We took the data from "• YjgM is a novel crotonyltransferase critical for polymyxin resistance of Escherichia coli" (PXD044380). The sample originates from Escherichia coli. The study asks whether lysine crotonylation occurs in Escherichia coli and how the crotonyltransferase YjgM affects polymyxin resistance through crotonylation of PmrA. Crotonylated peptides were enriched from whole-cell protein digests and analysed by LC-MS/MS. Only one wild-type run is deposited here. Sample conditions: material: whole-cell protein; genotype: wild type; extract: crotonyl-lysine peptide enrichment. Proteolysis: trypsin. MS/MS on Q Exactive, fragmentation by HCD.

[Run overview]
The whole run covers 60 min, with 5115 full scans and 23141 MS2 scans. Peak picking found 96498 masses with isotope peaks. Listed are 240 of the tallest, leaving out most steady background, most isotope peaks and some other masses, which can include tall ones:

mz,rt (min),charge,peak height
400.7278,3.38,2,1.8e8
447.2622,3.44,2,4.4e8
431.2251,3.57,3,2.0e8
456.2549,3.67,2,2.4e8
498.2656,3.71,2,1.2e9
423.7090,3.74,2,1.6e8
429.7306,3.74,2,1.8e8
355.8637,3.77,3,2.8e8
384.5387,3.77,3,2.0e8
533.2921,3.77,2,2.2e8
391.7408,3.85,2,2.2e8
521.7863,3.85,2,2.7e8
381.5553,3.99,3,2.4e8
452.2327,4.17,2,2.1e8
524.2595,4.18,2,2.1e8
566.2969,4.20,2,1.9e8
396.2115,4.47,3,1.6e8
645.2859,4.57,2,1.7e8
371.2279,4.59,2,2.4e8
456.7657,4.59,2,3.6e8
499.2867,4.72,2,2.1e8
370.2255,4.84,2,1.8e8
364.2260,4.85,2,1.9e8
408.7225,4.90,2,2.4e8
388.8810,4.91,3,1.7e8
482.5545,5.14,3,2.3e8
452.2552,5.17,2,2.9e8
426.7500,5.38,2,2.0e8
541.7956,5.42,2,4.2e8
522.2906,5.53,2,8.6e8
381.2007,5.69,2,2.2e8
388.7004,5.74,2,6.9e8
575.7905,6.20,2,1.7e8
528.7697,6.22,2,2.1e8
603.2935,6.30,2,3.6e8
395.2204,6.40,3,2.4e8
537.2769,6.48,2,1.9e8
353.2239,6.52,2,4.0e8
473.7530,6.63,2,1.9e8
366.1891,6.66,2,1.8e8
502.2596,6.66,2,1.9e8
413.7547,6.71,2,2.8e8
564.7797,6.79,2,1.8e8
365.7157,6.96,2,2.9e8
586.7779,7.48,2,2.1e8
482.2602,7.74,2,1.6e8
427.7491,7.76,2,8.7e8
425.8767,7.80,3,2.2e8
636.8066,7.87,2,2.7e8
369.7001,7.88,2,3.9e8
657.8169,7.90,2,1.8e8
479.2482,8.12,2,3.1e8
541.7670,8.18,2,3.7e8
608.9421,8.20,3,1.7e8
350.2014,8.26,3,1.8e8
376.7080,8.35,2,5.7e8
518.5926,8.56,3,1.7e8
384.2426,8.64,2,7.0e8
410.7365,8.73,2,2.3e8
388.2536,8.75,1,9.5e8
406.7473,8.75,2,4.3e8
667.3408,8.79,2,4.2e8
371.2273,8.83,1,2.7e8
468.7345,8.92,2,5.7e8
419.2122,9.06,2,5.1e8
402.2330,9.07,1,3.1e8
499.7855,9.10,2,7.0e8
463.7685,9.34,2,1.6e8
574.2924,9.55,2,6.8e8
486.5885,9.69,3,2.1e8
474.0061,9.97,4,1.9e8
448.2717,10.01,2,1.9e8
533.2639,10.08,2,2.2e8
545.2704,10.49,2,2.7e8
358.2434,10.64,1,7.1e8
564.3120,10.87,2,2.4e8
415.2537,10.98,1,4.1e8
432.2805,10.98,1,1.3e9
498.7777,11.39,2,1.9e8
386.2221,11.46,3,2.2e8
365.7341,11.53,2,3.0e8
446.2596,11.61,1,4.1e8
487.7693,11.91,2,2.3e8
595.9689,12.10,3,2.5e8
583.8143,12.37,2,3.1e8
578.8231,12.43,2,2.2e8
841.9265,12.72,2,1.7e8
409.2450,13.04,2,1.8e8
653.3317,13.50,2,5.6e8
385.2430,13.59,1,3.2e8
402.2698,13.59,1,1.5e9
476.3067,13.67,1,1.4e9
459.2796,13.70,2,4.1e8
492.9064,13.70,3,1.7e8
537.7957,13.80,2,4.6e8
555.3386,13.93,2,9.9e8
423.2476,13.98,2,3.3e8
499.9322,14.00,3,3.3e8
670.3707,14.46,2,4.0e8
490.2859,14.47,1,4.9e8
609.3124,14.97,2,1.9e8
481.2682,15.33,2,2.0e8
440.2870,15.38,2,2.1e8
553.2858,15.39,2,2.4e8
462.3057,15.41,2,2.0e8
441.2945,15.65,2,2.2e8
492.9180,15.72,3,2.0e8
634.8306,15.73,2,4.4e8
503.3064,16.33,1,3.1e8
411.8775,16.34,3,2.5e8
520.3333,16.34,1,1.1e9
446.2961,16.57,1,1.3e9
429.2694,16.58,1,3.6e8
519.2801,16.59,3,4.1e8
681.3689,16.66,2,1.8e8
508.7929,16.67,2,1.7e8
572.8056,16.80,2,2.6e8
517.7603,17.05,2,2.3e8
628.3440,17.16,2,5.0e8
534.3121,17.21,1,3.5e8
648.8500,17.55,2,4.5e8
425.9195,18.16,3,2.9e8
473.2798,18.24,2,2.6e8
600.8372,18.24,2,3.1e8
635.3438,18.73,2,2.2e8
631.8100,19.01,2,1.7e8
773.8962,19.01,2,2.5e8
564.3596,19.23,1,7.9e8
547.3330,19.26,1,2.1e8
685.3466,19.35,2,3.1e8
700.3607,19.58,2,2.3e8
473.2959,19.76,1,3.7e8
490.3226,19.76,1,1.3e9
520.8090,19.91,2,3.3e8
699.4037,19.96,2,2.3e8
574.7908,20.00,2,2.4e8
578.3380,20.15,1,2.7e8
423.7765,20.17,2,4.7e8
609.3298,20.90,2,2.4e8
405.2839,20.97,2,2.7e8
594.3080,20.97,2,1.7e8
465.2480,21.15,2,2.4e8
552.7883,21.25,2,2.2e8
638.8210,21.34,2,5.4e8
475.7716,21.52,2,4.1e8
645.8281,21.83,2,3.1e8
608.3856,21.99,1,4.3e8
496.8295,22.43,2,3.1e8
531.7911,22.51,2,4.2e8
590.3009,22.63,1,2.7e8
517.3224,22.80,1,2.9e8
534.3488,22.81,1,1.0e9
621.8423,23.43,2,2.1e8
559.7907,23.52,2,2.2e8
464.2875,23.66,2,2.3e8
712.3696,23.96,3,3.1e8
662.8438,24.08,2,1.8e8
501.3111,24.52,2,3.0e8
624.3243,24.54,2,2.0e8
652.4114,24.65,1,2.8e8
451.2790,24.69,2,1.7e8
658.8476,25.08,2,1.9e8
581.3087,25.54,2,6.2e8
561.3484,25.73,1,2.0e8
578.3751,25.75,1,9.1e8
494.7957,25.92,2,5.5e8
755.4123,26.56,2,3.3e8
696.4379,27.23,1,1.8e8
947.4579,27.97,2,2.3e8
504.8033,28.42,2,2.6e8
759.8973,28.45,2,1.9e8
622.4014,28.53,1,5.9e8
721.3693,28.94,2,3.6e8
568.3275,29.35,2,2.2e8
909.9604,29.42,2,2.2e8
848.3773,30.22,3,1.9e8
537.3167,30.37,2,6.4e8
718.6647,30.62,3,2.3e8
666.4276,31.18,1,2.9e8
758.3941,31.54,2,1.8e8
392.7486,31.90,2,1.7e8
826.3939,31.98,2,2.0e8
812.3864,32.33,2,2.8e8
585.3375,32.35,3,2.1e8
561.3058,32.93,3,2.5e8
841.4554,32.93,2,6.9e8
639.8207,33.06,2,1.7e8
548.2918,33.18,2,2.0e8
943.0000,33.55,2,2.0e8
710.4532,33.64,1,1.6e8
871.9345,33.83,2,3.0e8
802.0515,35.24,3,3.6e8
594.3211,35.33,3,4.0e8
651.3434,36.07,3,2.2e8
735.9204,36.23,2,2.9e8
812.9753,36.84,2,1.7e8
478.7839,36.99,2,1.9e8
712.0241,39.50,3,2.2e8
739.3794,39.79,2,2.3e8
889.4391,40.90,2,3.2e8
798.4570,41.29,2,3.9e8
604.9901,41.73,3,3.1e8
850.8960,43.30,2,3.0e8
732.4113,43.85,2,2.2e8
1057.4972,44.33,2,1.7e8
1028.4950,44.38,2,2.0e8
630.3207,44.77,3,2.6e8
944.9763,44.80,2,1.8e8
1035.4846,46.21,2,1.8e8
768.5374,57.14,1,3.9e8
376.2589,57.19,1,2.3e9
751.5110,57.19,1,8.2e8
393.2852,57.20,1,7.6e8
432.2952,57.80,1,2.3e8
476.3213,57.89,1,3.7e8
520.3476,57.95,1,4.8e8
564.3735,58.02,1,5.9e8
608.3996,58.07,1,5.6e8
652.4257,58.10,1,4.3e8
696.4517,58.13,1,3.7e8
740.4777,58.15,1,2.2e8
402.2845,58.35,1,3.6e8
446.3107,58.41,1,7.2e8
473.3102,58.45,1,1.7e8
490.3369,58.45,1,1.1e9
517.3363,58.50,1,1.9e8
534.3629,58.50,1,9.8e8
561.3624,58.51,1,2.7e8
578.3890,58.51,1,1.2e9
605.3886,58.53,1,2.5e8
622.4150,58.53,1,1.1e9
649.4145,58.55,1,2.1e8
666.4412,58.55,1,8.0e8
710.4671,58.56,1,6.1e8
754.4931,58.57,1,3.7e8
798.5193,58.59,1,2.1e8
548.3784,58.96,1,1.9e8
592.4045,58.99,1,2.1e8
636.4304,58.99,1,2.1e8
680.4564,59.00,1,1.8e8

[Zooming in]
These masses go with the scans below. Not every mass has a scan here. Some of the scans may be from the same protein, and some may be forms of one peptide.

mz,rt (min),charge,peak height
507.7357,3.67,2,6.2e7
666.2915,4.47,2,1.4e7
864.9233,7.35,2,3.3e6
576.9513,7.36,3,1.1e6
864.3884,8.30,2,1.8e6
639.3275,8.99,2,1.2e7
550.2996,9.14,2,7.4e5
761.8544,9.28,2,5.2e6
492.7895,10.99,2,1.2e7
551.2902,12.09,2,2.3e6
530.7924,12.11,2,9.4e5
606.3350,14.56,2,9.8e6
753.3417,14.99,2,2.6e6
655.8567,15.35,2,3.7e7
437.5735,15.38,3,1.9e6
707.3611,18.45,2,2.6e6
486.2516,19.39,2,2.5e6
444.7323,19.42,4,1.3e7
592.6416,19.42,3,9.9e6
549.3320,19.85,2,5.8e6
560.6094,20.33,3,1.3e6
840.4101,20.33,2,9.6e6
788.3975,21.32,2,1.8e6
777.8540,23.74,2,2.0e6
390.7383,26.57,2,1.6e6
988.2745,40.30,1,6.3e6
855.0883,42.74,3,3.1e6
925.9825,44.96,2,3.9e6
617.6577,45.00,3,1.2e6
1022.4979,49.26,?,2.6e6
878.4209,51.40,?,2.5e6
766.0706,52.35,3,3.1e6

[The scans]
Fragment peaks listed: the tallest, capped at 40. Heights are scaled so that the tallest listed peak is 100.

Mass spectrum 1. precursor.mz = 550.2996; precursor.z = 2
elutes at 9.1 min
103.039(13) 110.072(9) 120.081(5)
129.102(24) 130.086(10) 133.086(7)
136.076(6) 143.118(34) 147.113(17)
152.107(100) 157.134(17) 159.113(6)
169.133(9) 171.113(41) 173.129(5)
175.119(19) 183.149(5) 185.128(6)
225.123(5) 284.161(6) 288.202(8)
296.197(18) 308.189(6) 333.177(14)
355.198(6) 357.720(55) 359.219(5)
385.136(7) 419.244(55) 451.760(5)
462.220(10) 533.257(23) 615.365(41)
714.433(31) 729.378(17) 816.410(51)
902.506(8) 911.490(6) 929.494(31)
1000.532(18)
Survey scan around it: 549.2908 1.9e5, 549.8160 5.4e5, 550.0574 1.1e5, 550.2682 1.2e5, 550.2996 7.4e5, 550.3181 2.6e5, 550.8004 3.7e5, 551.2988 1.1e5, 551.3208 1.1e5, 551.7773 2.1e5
Top candidate: VALSK(+68.03)AEGEK
Posterior probability: 90%
Fragment assignments:
129.102 y1-H2O+
130.086 y1-NH3+
143.118 a2+
147.113 y1+
171.113 b2+
333.177 y3+
355.198 int(SK(+68.03)A)
462.220 y4+
533.257 y5+
729.378 y6+
816.410 y7+
911.490 y8-H2O+
929.494 y8+
1000.532 y9+

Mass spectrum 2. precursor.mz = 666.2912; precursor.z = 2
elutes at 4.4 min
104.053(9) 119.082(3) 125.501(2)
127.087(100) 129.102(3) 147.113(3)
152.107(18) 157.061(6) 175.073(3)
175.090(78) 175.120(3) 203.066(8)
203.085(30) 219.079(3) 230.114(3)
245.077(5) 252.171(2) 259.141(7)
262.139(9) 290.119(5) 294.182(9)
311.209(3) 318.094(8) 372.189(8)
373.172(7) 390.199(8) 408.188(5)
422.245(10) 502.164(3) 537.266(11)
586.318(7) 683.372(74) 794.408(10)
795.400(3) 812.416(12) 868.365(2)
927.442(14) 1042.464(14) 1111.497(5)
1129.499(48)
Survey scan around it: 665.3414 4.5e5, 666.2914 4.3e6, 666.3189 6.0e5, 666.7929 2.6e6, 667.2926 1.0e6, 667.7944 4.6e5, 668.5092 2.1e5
Top candidate: AMSDDEPK(+68.03)QDK
Posterior probability: 99%
Fragment assignments:
104.053 immonium M
129.102 y1-H2O+
147.113 y1+
175.073 int(SD-CO)
175.090 a2+
203.066 int(SD)
203.085 b2+
219.079 int(MS)
245.077 int(DE)
262.139 y2+
290.119 b3+
294.182 int(PK(+68.03))
318.094 int(SDD)
372.189 y3-H2O+
373.172 y3-NH3+
390.199 y3+
502.164 b5-H2O+
537.266 int(PK(+68.03)QD)
586.318 y4+
683.372 y5+
794.408 y6-H2O+
812.416 y6+
927.442 y7+
1042.464 y8+
1111.497 y9-H2O+
1129.499 y9+

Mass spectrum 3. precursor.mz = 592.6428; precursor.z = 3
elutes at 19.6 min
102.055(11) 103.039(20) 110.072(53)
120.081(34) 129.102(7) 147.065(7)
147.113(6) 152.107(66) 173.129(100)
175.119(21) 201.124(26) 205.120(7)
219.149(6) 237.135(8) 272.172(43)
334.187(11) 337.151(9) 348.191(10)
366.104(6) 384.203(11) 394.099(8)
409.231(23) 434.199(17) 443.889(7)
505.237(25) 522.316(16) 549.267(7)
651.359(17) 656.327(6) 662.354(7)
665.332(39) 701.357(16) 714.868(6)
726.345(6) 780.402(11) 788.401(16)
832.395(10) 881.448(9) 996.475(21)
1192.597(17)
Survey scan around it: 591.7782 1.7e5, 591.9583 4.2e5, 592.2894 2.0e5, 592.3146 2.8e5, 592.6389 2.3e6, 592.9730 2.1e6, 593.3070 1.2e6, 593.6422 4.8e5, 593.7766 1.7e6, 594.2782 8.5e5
Top candidate: SLFVHK(+68.03)DTEELHPR
Posterior probability: 90%
Fragment assignments:
102.055 immonium E
110.072 immonium H
120.081 immonium F
173.129 a2+
175.119 y1+
201.124 b2+
205.120 y3++
237.135 int(VH)
272.172 y2+
334.187 int(HK(+68.03))
348.191 b3+
384.203 int(FVH)
409.231 y3+
522.316 y4+
651.359 y5+
656.327 y10-H2O++
665.332 y10++
714.868 y11++
780.402 y6+
788.401 y12++
881.448 y7+
996.475 y8+
1192.597 y9+

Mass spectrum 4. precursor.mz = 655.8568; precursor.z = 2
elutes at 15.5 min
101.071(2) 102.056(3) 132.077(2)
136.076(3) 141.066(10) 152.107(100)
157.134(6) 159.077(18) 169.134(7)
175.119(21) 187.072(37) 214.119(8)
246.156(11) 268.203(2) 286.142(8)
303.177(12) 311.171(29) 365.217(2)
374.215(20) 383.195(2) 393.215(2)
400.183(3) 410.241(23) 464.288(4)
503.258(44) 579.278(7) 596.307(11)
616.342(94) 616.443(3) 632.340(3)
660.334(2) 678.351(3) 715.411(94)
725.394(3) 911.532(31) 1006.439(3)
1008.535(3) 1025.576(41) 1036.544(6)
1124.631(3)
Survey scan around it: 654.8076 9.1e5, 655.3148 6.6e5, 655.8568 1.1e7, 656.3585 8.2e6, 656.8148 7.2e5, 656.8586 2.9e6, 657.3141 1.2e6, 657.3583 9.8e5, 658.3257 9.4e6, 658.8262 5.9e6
Top candidate: GEVNK(+68.03)VIEQAR
Posterior probability: 99%
Fragment assignments:
101.071 immonium Q
102.056 immonium E
159.077 a2+
175.119 y1+
187.072 b2+
214.119 int(VN)
246.156 y2+
286.142 b3+
311.171 int(NK(+68.03))
374.215 y3+
400.183 b4+
410.241 int(VNK(+68.03))
503.258 y4+
579.278 b5-NH3+
596.307 b5+
616.342 y5+
678.351 b6-NH3+
715.411 y6+
911.532 y7+
1025.576 y8+

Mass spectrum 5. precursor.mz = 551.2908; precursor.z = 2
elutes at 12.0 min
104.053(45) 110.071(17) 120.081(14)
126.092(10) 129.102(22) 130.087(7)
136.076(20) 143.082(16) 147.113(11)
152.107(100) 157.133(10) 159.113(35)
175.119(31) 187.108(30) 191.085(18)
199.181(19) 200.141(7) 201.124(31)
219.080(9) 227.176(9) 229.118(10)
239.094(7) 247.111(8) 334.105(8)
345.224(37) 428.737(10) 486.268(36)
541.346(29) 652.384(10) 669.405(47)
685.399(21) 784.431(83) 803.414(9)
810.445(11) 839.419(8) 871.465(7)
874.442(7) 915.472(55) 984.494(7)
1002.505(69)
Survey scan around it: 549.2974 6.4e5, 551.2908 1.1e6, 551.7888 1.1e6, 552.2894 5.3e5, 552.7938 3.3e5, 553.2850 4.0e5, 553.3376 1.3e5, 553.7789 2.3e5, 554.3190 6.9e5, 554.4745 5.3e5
Top candidate: VSMDQK(+68.03)GLR
Posterior probability: 90%
Fragment assignments:
104.053 immonium M
159.113 a2+
175.119 y1+
187.108 b2+
191.085 int(SM-CO)
219.080 int(SM)
334.105 int(SMD)
345.224 y3+
541.346 y4+
652.384 y5-NH3+
669.405 y5+
784.431 y6+
915.472 y7+
984.494 y8-H2O+
1002.505 y8+

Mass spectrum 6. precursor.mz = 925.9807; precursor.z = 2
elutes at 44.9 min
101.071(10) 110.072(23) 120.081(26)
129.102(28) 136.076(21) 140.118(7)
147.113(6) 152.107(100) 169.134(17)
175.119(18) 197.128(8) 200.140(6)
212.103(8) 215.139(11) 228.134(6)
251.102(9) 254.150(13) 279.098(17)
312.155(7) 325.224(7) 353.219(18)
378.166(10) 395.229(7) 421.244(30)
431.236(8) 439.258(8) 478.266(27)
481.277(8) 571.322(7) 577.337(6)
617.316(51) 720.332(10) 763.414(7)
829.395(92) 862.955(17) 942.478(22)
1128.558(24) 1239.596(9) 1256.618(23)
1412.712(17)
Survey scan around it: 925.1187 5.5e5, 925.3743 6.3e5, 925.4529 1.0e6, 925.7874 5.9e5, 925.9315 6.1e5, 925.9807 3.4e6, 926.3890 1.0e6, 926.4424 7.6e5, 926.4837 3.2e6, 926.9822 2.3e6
Top candidate: EIK(+68.03)GVQWIPDWGQAR
Posterior probability: 99%
Fragment assignments:
101.071 immonium Q
175.119 y1+
200.140 int(VQ-CO)
215.139 a2+
228.134 int(VQ)
254.150 int(K(+68.03)G)
353.219 int(K(+68.03)GV)
421.244 b3-H2O+
431.236 y4+
439.258 b3+
478.266 b4-H2O+
481.277 int(K(+68.03)GVQ)
577.337 b5-H2O+
617.316 y5+
829.395 y7+
942.478 y8+
1128.558 y9+
1239.596 y10-NH3+
1256.618 y10+
1412.712 y12+

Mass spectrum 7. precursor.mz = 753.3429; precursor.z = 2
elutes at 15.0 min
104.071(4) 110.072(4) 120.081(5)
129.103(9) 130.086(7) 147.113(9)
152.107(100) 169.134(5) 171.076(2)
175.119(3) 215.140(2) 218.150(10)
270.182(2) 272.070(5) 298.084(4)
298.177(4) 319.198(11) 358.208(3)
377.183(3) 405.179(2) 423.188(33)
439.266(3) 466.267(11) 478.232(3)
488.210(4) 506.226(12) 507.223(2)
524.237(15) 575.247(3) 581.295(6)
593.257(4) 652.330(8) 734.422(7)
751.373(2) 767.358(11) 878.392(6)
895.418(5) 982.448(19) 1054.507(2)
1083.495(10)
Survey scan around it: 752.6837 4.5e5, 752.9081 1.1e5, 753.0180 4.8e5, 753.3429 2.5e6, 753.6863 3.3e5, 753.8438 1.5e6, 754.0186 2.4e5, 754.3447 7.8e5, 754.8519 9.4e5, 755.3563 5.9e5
Top candidate: (-17.03)-QDK(+68.03)TSQDADFTAK
Posterior probability: 99%
Fragment assignments:
120.081 immonium F
129.103 y1-H2O+
130.086 y1-NH3+
147.113 y1+
218.150 y2+
270.182 int(K(+68.03)T-CO)
298.177 int(K(+68.03)T)
319.198 y3+
405.179 b3-H2O+
423.188 b3+
466.267 y4+
506.226 b4-H2O+
524.237 b4+
581.295 y5+
593.257 b5-H2O+
652.330 y6+
767.358 y7+
878.392 y8-NH3+
895.418 y8+
982.448 y9+
1083.495 y10+

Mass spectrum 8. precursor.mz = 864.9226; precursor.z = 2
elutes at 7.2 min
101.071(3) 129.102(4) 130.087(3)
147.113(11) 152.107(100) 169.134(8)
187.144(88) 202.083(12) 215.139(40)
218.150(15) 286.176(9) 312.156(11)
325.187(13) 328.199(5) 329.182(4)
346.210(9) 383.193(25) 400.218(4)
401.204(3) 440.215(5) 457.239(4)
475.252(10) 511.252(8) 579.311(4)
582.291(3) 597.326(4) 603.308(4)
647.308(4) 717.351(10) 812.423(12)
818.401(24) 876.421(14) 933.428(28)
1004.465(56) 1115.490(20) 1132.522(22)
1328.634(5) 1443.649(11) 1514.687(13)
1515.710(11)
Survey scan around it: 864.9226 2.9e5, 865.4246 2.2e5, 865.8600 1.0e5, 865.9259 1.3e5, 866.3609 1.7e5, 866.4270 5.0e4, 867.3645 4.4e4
Top candidate: TIADK(+68.03)QADTNQEQAK
Posterior probability: 99%
Fragment assignments:
101.071 immonium Q
129.102 y1-H2O+
130.087 y1-NH3+
147.113 y1+
187.144 a2+
215.139 b2+
218.150 y2+
286.176 b3+
312.156 int(DK(+68.03))
325.187 int(K(+68.03)Q)
328.199 y3-H2O+
329.182 y3-NH3+
346.210 y3+
383.193 b4-H2O+
401.204 b4+
440.215 int(DK(+68.03)Q)
457.239 y4-H2O+
475.252 y4+
511.252 int(ADK(+68.03)Q)
579.311 b5-H2O+
597.326 b5+
603.308 y5+
717.351 y6+
818.401 y7+
933.428 y8+
1004.465 y9+
1115.490 y10-NH3+
1132.522 y10+
1328.634 y11+

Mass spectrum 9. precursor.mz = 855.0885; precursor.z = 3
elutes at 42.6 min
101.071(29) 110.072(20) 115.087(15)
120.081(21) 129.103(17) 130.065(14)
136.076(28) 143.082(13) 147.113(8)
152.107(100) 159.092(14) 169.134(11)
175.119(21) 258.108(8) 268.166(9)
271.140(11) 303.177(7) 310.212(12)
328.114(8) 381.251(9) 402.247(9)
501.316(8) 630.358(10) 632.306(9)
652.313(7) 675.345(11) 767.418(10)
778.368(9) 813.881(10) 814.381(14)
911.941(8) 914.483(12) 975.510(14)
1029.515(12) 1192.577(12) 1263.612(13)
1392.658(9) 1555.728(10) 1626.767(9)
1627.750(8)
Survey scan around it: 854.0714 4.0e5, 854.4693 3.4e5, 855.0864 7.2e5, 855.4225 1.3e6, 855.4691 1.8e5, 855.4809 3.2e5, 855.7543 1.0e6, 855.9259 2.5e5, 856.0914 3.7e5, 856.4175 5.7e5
Top candidate: AAQEDILK(+68.03)AYEAYDFHEVVQR
Posterior probability: 99%
Fragment assignments:
101.071 immonium Q
110.072 immonium H
115.087 a2+
120.081 immonium F
136.076 immonium Y
143.082 b2+
175.119 y1+
258.108 int(QE)
268.166 int(K(+68.03)A)
271.140 b3+
303.177 y2+
310.212 int(LK(+68.03))
381.251 int(LK(+68.03)A)
402.247 y3+
501.316 y4+
630.358 y5+
632.306 y10++
767.418 y6+
778.368 y12++
813.881 y13++
814.381 y13++ isotope
911.941 y14++
914.483 y7+
1029.515 y8+
1192.577 y9+
1263.612 y10+
1392.658 y11+
1555.728 y12+
1626.767 y13+

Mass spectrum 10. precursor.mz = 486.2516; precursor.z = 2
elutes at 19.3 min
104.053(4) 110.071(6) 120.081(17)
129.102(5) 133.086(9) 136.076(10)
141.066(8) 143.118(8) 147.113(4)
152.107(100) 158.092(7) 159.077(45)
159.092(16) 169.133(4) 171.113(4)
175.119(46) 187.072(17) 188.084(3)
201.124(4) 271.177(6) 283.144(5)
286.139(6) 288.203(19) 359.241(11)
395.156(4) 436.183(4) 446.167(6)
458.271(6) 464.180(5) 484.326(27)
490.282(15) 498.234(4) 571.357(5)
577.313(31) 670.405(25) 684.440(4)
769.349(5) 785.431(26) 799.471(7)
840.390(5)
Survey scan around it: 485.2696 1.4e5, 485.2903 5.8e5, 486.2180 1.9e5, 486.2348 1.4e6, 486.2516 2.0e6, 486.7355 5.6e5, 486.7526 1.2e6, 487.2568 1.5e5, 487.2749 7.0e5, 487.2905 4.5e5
Top candidate: DADWK(+68.03)IR
Posterior probability: 99%
Fragment assignments:
158.092 y1-NH3+
159.077 a2+
159.092 immonium W
175.119 y1+
187.072 b2+
271.177 y2-NH3+
288.203 y2+
484.326 y3+
498.234 int(DWK(+68.03))
670.405 y4+
785.431 y5+

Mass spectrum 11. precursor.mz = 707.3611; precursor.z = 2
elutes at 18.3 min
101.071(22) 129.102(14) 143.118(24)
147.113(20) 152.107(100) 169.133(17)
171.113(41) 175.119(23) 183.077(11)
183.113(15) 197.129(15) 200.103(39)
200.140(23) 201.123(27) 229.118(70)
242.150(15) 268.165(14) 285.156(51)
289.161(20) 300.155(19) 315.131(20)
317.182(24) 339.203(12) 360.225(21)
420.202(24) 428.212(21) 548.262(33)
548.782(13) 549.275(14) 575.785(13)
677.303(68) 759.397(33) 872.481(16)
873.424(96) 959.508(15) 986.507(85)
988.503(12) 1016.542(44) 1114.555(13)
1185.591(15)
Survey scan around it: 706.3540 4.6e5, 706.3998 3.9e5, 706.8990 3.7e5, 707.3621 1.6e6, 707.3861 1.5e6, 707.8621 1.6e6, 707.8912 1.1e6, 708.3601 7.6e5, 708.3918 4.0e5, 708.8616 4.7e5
Top candidate: LDAQLK(+68.03)EQMNR
Posterior probability: 99%
Fragment assignments:
101.071 immonium Q
175.119 y1+
200.103 int(AQ)
201.123 a2+
229.118 b2+
242.150 int(QL)
289.161 y2+
300.155 b3+
315.131 int(DAQ)
420.202 y3+
428.212 b4+
548.262 y4+
548.782 y8-H2O++
549.275 y8-NH3++
677.303 y5+
873.424 y6+
986.507 y7+
Another precursor seems to contribute: VANLGSLGDQVNVK [z=2] - y1+ 147.113, b2+ 171.113, b3+ 285.156, y3+ 360.225, y7+ 759.397, y8+ 872.481, y9+ 959.508, y10+ 1016.542

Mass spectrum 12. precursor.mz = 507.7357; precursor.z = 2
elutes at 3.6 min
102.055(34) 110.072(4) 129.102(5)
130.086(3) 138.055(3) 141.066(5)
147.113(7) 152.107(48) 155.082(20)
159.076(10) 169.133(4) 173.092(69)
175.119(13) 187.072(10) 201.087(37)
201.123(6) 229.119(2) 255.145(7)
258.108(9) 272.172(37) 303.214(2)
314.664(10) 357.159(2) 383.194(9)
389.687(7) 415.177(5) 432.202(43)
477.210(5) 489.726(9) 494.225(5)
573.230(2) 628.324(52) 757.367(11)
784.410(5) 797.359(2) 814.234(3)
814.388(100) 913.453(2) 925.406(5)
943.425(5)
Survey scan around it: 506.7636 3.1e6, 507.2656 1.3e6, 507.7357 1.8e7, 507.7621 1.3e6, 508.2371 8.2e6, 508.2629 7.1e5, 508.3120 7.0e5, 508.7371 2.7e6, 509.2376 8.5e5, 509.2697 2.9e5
Top candidate: AEGEK(+68.03)C(+57.02)PR
Posterior probability: 99%
Fragment assignments:
102.055 immonium E
159.076 int(EG-CO)
173.092 a2+
175.119 y1+
187.072 int(EG)
201.087 b2+
255.145 y2-NH3+
258.108 b3+
272.172 y2+
314.664 y4++
357.159 int(K(+68.03)C(+57.02))
383.194 int(GEK(+68.03))
415.177 y3-NH3+
432.202 y3+
628.324 y4+
757.367 y5+
797.359 y6-NH3+
814.388 y6+
943.425 y7+

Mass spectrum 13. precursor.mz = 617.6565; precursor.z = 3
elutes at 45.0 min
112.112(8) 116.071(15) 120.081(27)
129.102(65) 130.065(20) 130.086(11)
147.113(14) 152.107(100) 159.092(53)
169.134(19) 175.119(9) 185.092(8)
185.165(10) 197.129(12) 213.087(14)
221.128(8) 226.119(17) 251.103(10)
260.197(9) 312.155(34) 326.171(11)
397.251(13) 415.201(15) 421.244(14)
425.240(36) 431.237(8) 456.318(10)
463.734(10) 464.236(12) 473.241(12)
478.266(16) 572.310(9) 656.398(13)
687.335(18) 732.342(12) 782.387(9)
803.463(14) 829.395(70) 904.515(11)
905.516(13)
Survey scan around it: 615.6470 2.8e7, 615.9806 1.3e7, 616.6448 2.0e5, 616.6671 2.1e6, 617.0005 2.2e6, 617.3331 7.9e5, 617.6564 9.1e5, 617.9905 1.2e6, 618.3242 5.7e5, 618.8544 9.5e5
Same neutral mass as scan 6, at another charge and at about the same time. The peaks in common include that scan's y1+, y4+ and y7+.
Top candidate: EIK(+68.03)GVQWIPDWGQAR
Posterior probability: 90%
Fragment assignments:
159.092 immonium W
175.119 y1+
326.171 int(IPD)
415.201 y7++
421.244 b3-H2O+
431.237 y4+
478.266 b4-H2O+
732.342 y6+
829.395 y7+

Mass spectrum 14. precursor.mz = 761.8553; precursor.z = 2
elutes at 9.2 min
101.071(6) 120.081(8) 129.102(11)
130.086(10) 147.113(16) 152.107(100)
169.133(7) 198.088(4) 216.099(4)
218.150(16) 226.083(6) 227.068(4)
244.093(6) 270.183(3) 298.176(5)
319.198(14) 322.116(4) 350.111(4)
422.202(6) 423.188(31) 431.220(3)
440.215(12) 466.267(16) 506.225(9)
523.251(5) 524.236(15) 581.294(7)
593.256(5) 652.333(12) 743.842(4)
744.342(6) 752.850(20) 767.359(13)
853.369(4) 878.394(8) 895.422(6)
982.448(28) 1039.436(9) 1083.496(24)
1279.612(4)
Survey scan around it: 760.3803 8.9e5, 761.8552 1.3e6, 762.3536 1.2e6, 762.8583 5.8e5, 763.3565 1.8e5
Compared with scan 7, the neutral mass is about 17.02 Da heavier. Recurring here: scan 7's y3+, y4+, y5+, y6+, y7+, y8+, y9+ and y10+. Moved by the same mass: scan 7's b3+ to 440.215.
Top candidate: QDK(+68.03)TSQDADFTAK
Posterior probability: 99%
Fragment assignments:
101.071 a1+
120.081 immonium F
129.102 y1-H2O+
130.086 y1-NH3+
147.113 y1+
216.099 a2+
218.150 y2+
226.083 b2-H2O+
227.068 b2-NH3+
244.093 b2+
270.183 int(K(+68.03)T-CO)
298.176 int(K(+68.03)T)
319.198 y3+
422.202 b3-H2O+
423.188 b3-NH3+
440.215 b3+
466.267 y4+
523.251 b4-H2O+
524.236 b4-NH3+
581.294 y5+
652.333 y6+
752.850 precursor-H2O++
767.359 y7+
853.369 b7-H2O+
878.394 y8-NH3+
895.422 y8+
982.448 y9+
1039.436 b9-H2O+
1083.496 y10+
1279.612 y11+

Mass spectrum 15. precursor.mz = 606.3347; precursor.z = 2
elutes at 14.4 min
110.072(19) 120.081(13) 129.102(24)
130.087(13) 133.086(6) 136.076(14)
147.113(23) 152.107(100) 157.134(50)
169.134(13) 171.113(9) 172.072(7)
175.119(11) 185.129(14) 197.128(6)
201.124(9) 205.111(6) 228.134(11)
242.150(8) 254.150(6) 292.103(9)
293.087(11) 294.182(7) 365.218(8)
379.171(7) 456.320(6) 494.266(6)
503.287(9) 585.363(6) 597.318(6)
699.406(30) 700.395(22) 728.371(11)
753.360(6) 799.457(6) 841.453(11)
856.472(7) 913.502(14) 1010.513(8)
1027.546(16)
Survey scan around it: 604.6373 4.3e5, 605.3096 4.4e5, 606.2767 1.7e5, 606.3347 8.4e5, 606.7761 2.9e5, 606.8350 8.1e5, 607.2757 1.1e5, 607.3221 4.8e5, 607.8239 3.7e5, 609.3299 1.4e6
Top candidate: unidentified

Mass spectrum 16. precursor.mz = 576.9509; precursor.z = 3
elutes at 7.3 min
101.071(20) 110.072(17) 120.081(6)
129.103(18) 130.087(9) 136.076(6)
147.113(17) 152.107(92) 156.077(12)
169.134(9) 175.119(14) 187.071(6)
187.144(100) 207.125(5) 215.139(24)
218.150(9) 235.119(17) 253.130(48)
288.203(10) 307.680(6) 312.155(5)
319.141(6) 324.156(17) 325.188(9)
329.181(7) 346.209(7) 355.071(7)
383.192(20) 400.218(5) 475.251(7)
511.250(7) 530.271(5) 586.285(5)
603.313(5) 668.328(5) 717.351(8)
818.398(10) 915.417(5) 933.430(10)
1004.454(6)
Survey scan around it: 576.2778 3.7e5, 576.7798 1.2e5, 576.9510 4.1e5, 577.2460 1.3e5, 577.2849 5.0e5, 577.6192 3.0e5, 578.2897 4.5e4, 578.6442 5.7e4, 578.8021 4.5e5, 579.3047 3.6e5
The same neutral mass as scan 8, in a different charge state and at about the same time. The peaks in common include that scan's y2+, y3+, y4+, y5+, y6+, y7+, y8+ and y9+.
Top candidate: TIADK(+68.03)QADTNQEQAK
Posterior probability: 99%
Fragment assignments:
101.071 immonium Q
129.103 y1-H2O+
130.087 y1-NH3+
147.113 y1+
187.071 int(AD)
187.144 a2+
215.139 b2+
218.150 y2+
312.155 int(DK(+68.03))
325.188 int(K(+68.03)Q)
329.181 y3-NH3+
346.209 y3+
383.192 b4-H2O+
475.251 y4+
511.250 int(ADK(+68.03)Q)
586.285 y5-NH3+
603.313 y5+
717.351 y6+
818.398 y7+
915.417 y8-H2O+
933.430 y8+
1004.454 y9+

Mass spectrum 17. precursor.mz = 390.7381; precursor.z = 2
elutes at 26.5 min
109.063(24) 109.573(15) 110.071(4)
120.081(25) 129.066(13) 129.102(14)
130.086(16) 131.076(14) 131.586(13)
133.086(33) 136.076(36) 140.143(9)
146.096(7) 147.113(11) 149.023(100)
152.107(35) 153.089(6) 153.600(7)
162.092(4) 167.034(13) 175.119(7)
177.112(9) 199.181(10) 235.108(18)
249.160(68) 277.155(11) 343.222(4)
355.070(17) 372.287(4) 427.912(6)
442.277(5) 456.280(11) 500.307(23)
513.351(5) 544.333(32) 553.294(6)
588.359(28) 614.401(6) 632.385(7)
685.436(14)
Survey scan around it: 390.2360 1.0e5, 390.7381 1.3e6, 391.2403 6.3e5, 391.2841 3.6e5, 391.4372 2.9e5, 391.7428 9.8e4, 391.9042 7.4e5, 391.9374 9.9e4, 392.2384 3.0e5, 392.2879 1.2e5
Top candidate: unassigned

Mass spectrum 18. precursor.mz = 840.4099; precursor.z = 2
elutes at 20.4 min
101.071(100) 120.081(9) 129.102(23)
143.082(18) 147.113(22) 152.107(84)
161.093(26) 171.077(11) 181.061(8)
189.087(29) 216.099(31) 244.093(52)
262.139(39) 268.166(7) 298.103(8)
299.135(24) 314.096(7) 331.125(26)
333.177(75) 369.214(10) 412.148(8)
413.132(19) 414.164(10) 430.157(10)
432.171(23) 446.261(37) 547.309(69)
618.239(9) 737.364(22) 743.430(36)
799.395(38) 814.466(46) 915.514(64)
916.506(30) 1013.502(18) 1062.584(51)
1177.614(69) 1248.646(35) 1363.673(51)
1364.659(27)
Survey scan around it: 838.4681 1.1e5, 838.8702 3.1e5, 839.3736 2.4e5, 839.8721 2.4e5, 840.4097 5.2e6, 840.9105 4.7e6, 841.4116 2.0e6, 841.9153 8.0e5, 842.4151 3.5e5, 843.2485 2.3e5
Top candidate: TSQDADFTAK(+68.03)TIADK
Posterior probability: 99%
Fragment assignments:
101.071 immonium Q
120.081 immonium F
129.102 y1-H2O+
147.113 y1+
161.093 a2+
171.077 b2-H2O+
189.087 b2+
216.099 int(SQ)
244.093 int(QD)
262.139 y2+
268.166 int(AK(+68.03))
299.135 b3-H2O+
331.125 int(SQD)
333.177 y3+
369.214 int(TAK(+68.03))
414.164 b4-H2O+
430.157 int(QDAD)
432.171 b4+
446.261 y4+
547.309 y5+
618.239 b6+
737.364 y13-H2O++
743.430 y6+
814.466 y7+
915.514 y8+
1062.584 y9+
1177.614 y10+
1248.646 y11+
1363.673 y12+

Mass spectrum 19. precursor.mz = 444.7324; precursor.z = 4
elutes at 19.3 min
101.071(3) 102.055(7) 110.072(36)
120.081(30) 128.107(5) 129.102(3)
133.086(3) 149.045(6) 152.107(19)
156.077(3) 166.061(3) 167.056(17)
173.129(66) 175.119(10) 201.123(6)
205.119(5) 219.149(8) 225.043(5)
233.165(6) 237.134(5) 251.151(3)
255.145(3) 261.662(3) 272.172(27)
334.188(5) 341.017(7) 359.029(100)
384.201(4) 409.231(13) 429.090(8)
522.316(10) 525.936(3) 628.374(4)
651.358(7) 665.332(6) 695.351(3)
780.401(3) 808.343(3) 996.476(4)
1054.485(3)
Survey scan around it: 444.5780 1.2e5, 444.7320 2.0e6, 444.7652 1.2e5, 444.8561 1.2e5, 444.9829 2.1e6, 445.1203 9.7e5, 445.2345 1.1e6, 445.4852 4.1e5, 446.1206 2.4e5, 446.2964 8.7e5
The same neutral mass as scan 3, at another charge and at about the same time. Shared peaks include scan 3's y2+, y3+, y3++, y4+, y5+, y6+, y8+ and y10++.
Top candidate: SLFVHK(+68.03)DTEELHPR
Posterior probability: 90%
Fragment assignments:
102.055 immonium E
110.072 immonium H
120.081 immonium F
173.129 a2+
175.119 y1+
201.123 b2+
205.119 y3++
237.134 int(VH)
251.151 int(LH)
255.145 y2-NH3+
261.662 y4++
272.172 y2+
334.188 int(HK(+68.03))
384.201 int(FVH)
409.231 y3+
522.316 y4+
525.936 y12+++
651.358 y5+
665.332 y10++
780.401 y6+
996.476 y8+

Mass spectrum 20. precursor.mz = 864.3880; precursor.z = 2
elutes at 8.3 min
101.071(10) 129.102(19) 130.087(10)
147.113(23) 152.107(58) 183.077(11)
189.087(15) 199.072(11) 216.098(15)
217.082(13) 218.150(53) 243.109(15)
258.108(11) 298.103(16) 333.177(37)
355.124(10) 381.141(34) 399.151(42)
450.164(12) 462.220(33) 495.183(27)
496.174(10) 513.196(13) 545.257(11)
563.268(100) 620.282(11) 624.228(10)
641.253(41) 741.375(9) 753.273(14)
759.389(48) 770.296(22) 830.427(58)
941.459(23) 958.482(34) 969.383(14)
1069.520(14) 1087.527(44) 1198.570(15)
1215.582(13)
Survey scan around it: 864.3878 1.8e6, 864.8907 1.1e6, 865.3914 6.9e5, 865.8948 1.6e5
Top candidate: (-17.03)-QADTNQEQAK(+68.03)TEDAK
Posterior probability: 99%
Fragment assignments:
101.071 immonium Q
129.102 y1-H2O+
130.087 y1-NH3+
147.113 y1+
183.077 b2+
189.087 int(DT-CO)
199.072 int(DT-H2O)
216.098 int(TN)
217.082 int(DT)
218.150 y2+
243.109 int(NQ)
258.108 int(QE)
298.103 b3+
333.177 y3+
381.141 b4-H2O+
399.151 b4+
462.220 y4+
495.183 b5-H2O+
513.196 b5+
545.257 y5-H2O+
563.268 y5+
624.228 b6-NH3+
641.253 b6+
741.375 y6-H2O+
753.273 b7-NH3+
759.389 y6+
770.296 b7+
830.427 y7+
941.459 y8-NH3+
958.482 y8+
969.383 b9+
1069.520 y9-H2O+
1087.527 y9+
1198.570 y10-NH3+
1215.582 y10+

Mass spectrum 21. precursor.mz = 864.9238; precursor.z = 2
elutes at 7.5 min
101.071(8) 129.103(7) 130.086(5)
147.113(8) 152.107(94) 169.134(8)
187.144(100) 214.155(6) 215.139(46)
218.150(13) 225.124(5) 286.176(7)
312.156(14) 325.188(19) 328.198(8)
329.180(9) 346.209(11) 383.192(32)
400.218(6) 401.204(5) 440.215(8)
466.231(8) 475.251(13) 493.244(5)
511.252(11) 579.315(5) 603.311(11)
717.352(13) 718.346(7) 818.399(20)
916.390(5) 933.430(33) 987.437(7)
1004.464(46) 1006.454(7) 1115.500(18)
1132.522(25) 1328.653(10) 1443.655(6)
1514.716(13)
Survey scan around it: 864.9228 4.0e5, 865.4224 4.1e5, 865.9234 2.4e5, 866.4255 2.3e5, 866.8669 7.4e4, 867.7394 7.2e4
Same neutral mass as scan 16, in a different charge state and at about the same time. Recurring here: scan 16's y2+, y3+, y4+, y5+, y6+, y7+, y8+ and y9+.
Top candidate: TIADK(+68.03)QADTNQEQAK
Posterior probability: 99%
Fragment assignments:
101.071 immonium Q
129.103 y1-H2O+
130.086 y1-NH3+
147.113 y1+
187.144 a2+
215.139 b2+
218.150 y2+
286.176 b3+
312.156 int(DK(+68.03))
325.188 int(K(+68.03)Q)
328.198 y3-H2O+
329.180 y3-NH3+
346.209 y3+
383.192 b4-H2O+
401.204 b4+
440.215 int(DK(+68.03)Q)
475.251 y4+
511.252 int(ADK(+68.03)Q)
579.315 b5-H2O+
603.311 y5+
717.352 y6+
818.399 y7+
933.430 y8+
987.437 y9-NH3+
1004.464 y9+
1115.500 y10-NH3+
1132.522 y10+
1328.653 y11+
1514.716 y13+

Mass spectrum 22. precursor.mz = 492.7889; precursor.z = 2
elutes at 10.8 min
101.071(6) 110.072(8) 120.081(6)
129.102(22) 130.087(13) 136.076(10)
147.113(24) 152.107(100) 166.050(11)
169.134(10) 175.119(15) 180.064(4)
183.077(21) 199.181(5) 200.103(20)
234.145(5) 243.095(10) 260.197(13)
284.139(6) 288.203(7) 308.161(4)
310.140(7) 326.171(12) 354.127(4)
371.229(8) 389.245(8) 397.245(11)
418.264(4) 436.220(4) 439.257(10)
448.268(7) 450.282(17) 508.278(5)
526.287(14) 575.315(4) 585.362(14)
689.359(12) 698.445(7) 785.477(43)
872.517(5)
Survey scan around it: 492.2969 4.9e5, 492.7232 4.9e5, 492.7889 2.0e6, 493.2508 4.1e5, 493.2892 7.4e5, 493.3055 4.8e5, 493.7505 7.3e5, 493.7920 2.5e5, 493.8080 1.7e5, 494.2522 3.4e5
Top candidate: AQSLK(+68.03)EIK
Posterior probability: 99%
Fragment assignments:
101.071 immonium Q
129.102 y1-H2O+
130.087 y1-NH3+
147.113 y1+
183.077 b2-NH3+
200.103 b2+
260.197 y2+
371.229 y3-H2O+
397.245 int(SLK(+68.03))
439.257 int(LK(+68.03)E)
448.268 y7-H2O++
526.287 int(SLK(+68.03)E)
585.362 y4+
698.445 y5+
785.477 y6+

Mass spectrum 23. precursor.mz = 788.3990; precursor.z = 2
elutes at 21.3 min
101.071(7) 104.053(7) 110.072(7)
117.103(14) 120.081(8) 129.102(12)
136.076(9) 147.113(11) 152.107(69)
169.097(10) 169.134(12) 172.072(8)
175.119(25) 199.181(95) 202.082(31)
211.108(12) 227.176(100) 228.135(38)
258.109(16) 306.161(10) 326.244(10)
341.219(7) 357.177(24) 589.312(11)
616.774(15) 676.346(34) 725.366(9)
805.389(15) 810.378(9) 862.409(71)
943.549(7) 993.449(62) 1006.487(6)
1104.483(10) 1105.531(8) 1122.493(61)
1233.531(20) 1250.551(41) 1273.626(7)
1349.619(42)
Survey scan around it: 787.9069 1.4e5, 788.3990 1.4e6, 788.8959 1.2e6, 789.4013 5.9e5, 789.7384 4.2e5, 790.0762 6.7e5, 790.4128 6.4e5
Top candidate: IIVQEMGESSK(+68.03)MR
Posterior probability: 99%
Fragment assignments:
101.071 immonium Q
104.053 immonium M
175.119 y1+
199.181 a2+
227.176 b2+
228.135 int(VQ)
258.109 int(QE)
306.161 y2+
326.244 b3+
341.219 int(IVQ)
357.177 int(VQE)
589.312 y4+
616.774 y10-H2O++
676.346 y5+
805.389 y6+
862.409 y7+
993.449 y8+
1104.483 y9-H2O+
1122.493 y9+
1233.531 y10-NH3+
1250.551 y10+
1349.619 y11+

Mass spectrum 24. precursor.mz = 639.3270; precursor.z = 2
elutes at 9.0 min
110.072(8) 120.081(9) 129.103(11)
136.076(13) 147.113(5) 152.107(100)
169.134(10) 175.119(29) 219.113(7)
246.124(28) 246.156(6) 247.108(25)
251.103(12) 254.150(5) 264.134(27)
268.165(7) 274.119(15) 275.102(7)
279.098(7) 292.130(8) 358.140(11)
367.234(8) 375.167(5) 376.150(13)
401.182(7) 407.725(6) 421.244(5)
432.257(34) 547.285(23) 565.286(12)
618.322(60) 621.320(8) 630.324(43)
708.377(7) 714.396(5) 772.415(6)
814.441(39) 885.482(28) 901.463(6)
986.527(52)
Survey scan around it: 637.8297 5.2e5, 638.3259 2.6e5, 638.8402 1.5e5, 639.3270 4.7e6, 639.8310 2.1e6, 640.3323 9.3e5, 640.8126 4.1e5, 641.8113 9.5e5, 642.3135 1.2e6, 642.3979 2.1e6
Top candidate: QYTAK(+68.03)ADSVAR
Posterior probability: 99%
Fragment assignments:
136.076 immonium Y
175.119 y1+
246.156 y2+
264.134 a2+
268.165 int(AK(+68.03))
274.119 b2-H2O+
275.102 b2-NH3+
292.130 b2+
375.167 b3-H2O+
376.150 b3-NH3+
407.725 y7++
432.257 y4+
547.285 y5+
618.322 y6+
630.324 precursor-H2O++
814.441 y7+
885.482 y8+
986.527 y9+

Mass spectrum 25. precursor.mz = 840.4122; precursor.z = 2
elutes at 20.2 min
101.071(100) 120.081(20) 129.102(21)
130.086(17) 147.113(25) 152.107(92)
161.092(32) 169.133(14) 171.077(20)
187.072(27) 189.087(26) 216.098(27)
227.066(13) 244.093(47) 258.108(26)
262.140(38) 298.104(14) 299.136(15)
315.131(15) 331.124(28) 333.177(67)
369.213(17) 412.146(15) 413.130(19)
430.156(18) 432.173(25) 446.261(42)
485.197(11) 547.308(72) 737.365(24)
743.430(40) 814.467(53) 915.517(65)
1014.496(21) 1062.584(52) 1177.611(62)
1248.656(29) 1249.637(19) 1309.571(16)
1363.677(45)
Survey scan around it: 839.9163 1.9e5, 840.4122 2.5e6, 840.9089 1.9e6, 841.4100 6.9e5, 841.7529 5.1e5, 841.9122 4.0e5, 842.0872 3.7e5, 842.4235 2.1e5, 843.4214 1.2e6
The same precursor as scan 18 and at about the same time. The peaks in common include scan 18's y5+, y6+, y7+, y8+, y9+, y10+, y11+ and y12+.
Top candidate: TSQDADFTAK(+68.03)TIADK
Posterior probability: 99%
Fragment assignments:
101.071 immonium Q
120.081 immonium F
129.102 y1-H2O+
130.086 y1-NH3+
147.113 y1+
161.092 a2+
171.077 b2-H2O+
187.072 int(DA)
189.087 b2+
216.098 int(SQ)
244.093 int(QD)
262.140 y2+
299.136 b3-H2O+
315.131 int(QDA)
331.124 int(SQD)
333.177 y3+
369.213 int(TAK(+68.03))
430.156 int(QDAD)
432.173 b4+
446.261 y4+
485.197 b5-H2O+
547.308 y5+
737.365 y13-H2O++
743.430 y6+
814.467 y7+
915.517 y8+
1062.584 y9+
1177.611 y10+
1248.656 y11+
1363.677 y12+

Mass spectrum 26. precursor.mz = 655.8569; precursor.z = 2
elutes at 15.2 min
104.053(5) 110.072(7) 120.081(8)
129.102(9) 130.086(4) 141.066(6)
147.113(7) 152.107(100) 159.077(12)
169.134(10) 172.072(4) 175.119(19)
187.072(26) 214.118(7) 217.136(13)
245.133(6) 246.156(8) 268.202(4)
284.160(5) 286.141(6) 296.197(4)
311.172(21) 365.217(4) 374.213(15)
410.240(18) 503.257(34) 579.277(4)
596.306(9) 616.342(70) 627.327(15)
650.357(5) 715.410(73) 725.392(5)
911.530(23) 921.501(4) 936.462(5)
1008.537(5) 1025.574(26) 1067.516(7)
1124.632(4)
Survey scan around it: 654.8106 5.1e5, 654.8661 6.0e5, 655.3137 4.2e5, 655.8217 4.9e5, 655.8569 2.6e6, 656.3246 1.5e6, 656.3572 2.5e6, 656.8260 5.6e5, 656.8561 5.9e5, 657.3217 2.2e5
The same precursor as scan 4 and at about the same time. Recurring here: scan 4's y1+, y2+, y3+, y4+, y5+, y6+, y7+ and y8+.
Top candidate: GEVNK(+68.03)VIEQAR
Posterior probability: 99%
Fragment assignments:
159.077 a2+
175.119 y1+
187.072 b2+
214.118 int(VN)
246.156 y2+
268.202 int(K(+68.03)V-CO)
286.141 b3+
296.197 int(K(+68.03)V)
311.172 int(NK(+68.03))
374.213 y3+
410.240 int(VNK(+68.03))
503.257 y4+
579.277 b5-NH3+
596.306 b5+
616.342 y5+
715.410 y6+
911.530 y7+
1025.574 y8+
1124.632 y9+

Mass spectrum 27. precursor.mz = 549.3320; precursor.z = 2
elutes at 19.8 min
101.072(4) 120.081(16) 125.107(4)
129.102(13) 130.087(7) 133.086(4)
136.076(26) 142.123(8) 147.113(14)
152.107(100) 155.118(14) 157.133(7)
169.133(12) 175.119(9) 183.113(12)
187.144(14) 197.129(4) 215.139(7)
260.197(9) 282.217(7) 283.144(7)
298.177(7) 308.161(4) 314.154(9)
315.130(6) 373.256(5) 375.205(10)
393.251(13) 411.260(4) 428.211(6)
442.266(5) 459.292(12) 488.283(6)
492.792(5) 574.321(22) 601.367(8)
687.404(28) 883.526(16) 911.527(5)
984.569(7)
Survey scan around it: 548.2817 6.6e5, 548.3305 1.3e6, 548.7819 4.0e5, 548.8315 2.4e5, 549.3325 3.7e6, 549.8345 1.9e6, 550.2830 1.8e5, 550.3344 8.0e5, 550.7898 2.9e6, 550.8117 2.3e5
Top candidate: LTK(+68.03)LDAQLK
Posterior probability: 99%
Fragment assignments:
101.072 immonium Q
129.102 y1-H2O+
130.087 y1-NH3+
147.113 y1+
187.144 a2+
197.129 b2-H2O+
215.139 b2+
260.197 y2+
315.130 int(DAQ)
393.251 b3-H2O+
411.260 b3+
428.211 int(LDAQ)
442.266 y7++
459.292 y4+
492.792 y8++
574.321 y5+
687.404 y6+
883.526 y7+
984.569 y8+

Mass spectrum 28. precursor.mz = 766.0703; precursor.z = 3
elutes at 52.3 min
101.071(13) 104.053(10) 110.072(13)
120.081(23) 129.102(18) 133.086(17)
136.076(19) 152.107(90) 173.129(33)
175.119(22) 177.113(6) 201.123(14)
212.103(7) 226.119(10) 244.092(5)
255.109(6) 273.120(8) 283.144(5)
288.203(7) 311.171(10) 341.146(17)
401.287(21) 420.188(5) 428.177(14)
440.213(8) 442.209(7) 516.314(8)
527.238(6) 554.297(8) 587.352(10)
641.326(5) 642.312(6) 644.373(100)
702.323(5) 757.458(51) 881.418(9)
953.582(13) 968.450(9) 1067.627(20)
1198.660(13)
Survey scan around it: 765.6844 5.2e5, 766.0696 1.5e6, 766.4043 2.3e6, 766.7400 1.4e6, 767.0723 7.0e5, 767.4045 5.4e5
Top candidate: SIGNTVSPQDVMNK(+68.03)LGADILR
Posterior probability: 99%
Fragment assignments:
101.071 immonium Q
104.053 immonium M
173.129 a2+
175.119 y1+
201.123 b2+
226.119 int(PQ)
244.092 int(QD)
255.109 int(GNT-H2O)
273.120 int(GNT)
288.203 y2+
311.171 int(NK(+68.03))
341.146 int(PQD)
401.287 y3+
428.177 int(SPQD)
440.213 int(PQDV)
442.209 int(MNK(+68.03))
516.314 y4+
554.297 b6-H2O+
587.352 y5+
641.326 b7-H2O+
642.312 b7-NH3+
644.373 y6+
757.458 y7+
953.582 y8+
1067.627 y9+
1198.660 y10+

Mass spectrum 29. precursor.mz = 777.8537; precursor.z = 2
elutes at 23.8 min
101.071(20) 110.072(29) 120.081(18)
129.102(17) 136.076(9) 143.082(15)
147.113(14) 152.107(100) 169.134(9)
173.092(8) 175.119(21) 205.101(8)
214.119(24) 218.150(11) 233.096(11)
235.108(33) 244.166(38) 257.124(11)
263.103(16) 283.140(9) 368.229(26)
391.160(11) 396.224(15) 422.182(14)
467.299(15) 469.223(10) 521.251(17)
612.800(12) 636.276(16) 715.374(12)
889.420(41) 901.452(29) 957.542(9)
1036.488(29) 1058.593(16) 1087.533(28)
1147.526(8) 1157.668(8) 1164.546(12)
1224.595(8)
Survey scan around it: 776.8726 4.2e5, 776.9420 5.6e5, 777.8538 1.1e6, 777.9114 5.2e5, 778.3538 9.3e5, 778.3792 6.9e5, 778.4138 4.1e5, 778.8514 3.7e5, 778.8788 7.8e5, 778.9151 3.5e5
Top candidate: DFQQFGK(+68.03)DVC(+57.02)SR
Posterior probability: 99%
Fragment assignments:
101.071 immonium Q
120.081 immonium F
175.119 y1+
235.108 a2+
263.103 b2+
391.160 b3+
422.182 y3+
521.251 y4+
636.276 y5+
889.420 y7+
1036.488 y8+
1147.526 y9-NH3+
1164.546 y9+

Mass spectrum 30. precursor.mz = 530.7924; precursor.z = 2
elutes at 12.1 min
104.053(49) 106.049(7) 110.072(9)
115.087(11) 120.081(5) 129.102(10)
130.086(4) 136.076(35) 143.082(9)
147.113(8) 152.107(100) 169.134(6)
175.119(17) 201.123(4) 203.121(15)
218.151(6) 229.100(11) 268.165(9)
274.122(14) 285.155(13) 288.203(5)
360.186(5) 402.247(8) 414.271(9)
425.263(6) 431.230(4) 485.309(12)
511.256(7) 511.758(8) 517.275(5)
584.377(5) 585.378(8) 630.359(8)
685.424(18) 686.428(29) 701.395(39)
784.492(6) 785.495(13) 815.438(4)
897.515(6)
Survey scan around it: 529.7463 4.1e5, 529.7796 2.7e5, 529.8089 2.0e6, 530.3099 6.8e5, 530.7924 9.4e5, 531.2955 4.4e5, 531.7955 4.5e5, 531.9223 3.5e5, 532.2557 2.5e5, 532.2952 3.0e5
Top candidate: YK(+68.03)AIDQVR
Posterior probability: 90%
Fragment assignments:
136.076 immonium Y
175.119 y1+
402.247 y3+
431.230 b3+
517.275 y4+
630.359 y5+
701.395 y6+
897.515 y7+

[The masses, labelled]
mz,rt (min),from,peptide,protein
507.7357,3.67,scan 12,AEGEK(+68.03)C(+57.02)PR,ileS
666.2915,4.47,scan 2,AMSDDEPK(+68.03)QDK,tatA
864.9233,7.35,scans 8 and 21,TIADK(+68.03)QADTNQEQAK,tatA
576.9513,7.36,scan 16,TIADK(+68.03)QADTNQEQAK,tatA
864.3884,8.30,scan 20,(-17.03)-QADTNQEQAK(+68.03)TEDAK,tatA
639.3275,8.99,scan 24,QYTAK(+68.03)ADSVAR,ileS
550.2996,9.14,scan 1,VALSK(+68.03)AEGEK,ileS
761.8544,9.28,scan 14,QDK(+68.03)TSQDADFTAK,tatA
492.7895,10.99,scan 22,AQSLK(+68.03)EIK,ileS
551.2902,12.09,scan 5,VSMDQK(+68.03)GLR,ileS
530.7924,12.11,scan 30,YK(+68.03)AIDQVR,yggN
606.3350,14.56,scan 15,unknown,-
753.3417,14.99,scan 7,(-17.03)-QDK(+68.03)TSQDADFTAK,tatA
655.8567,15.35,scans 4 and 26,GEVNK(+68.03)VIEQAR,ileS
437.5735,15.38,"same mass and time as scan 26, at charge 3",GEVNK(+68.03)VIEQAR,ileS
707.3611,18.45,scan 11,LDAQLK(+68.03)EQMNR,yggN
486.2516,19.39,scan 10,DADWK(+68.03)IR,aceB
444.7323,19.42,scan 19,SLFVHK(+68.03)DTEELHPR,ileS
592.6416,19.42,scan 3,SLFVHK(+68.03)DTEELHPR,ileS
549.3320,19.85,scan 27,LTK(+68.03)LDAQLK,yggN
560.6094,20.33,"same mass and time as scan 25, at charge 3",TSQDADFTAK(+68.03)TIADK,tatA
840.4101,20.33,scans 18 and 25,TSQDADFTAK(+68.03)TIADK,tatA
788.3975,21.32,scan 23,IIVQEMGESSK(+68.03)MR,yggN
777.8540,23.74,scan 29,DFQQFGK(+68.03)DVC(+57.02)SR,yggN
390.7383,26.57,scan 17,unknown,-
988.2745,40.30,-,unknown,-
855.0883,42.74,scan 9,AAQEDILK(+68.03)AYEAYDFHEVVQR,ileS
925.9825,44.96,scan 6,EIK(+68.03)GVQWIPDWGQAR,ileS
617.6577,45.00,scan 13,EIK(+68.03)GVQWIPDWGQAR,ileS
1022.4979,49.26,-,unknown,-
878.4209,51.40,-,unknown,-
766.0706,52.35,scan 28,SIGNTVSPQDVMNK(+68.03)LGADILR,ileS

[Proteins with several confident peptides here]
- Scans 1, 3, 4, 5, 6, 9, 12, 13, 19, 22, 24, 26 and 28: 10 peptides of Isoleucine--tRNA ligase (ileS, P00956). These scans cover residues 423-451, 475-488, 606-626, 694-714, 735-745, 817-827 and 891-903 of its 938 residues.
- Scans 2, 7, 8, 14, 16, 18, 20, 21 and 25: 5 peptides of Sec-independent protein translocase protein TatA (tatA, P69430). These scans cover residues 42-82 of its 89 residues.
- Scans 11, 23, 27, 29 and 30: 5 peptides of Uncharacterized protein YggN (yggN, P0ADT1). These scans cover residues 105-117, 120-133, 146-153 and 212-223 of its 239 residues.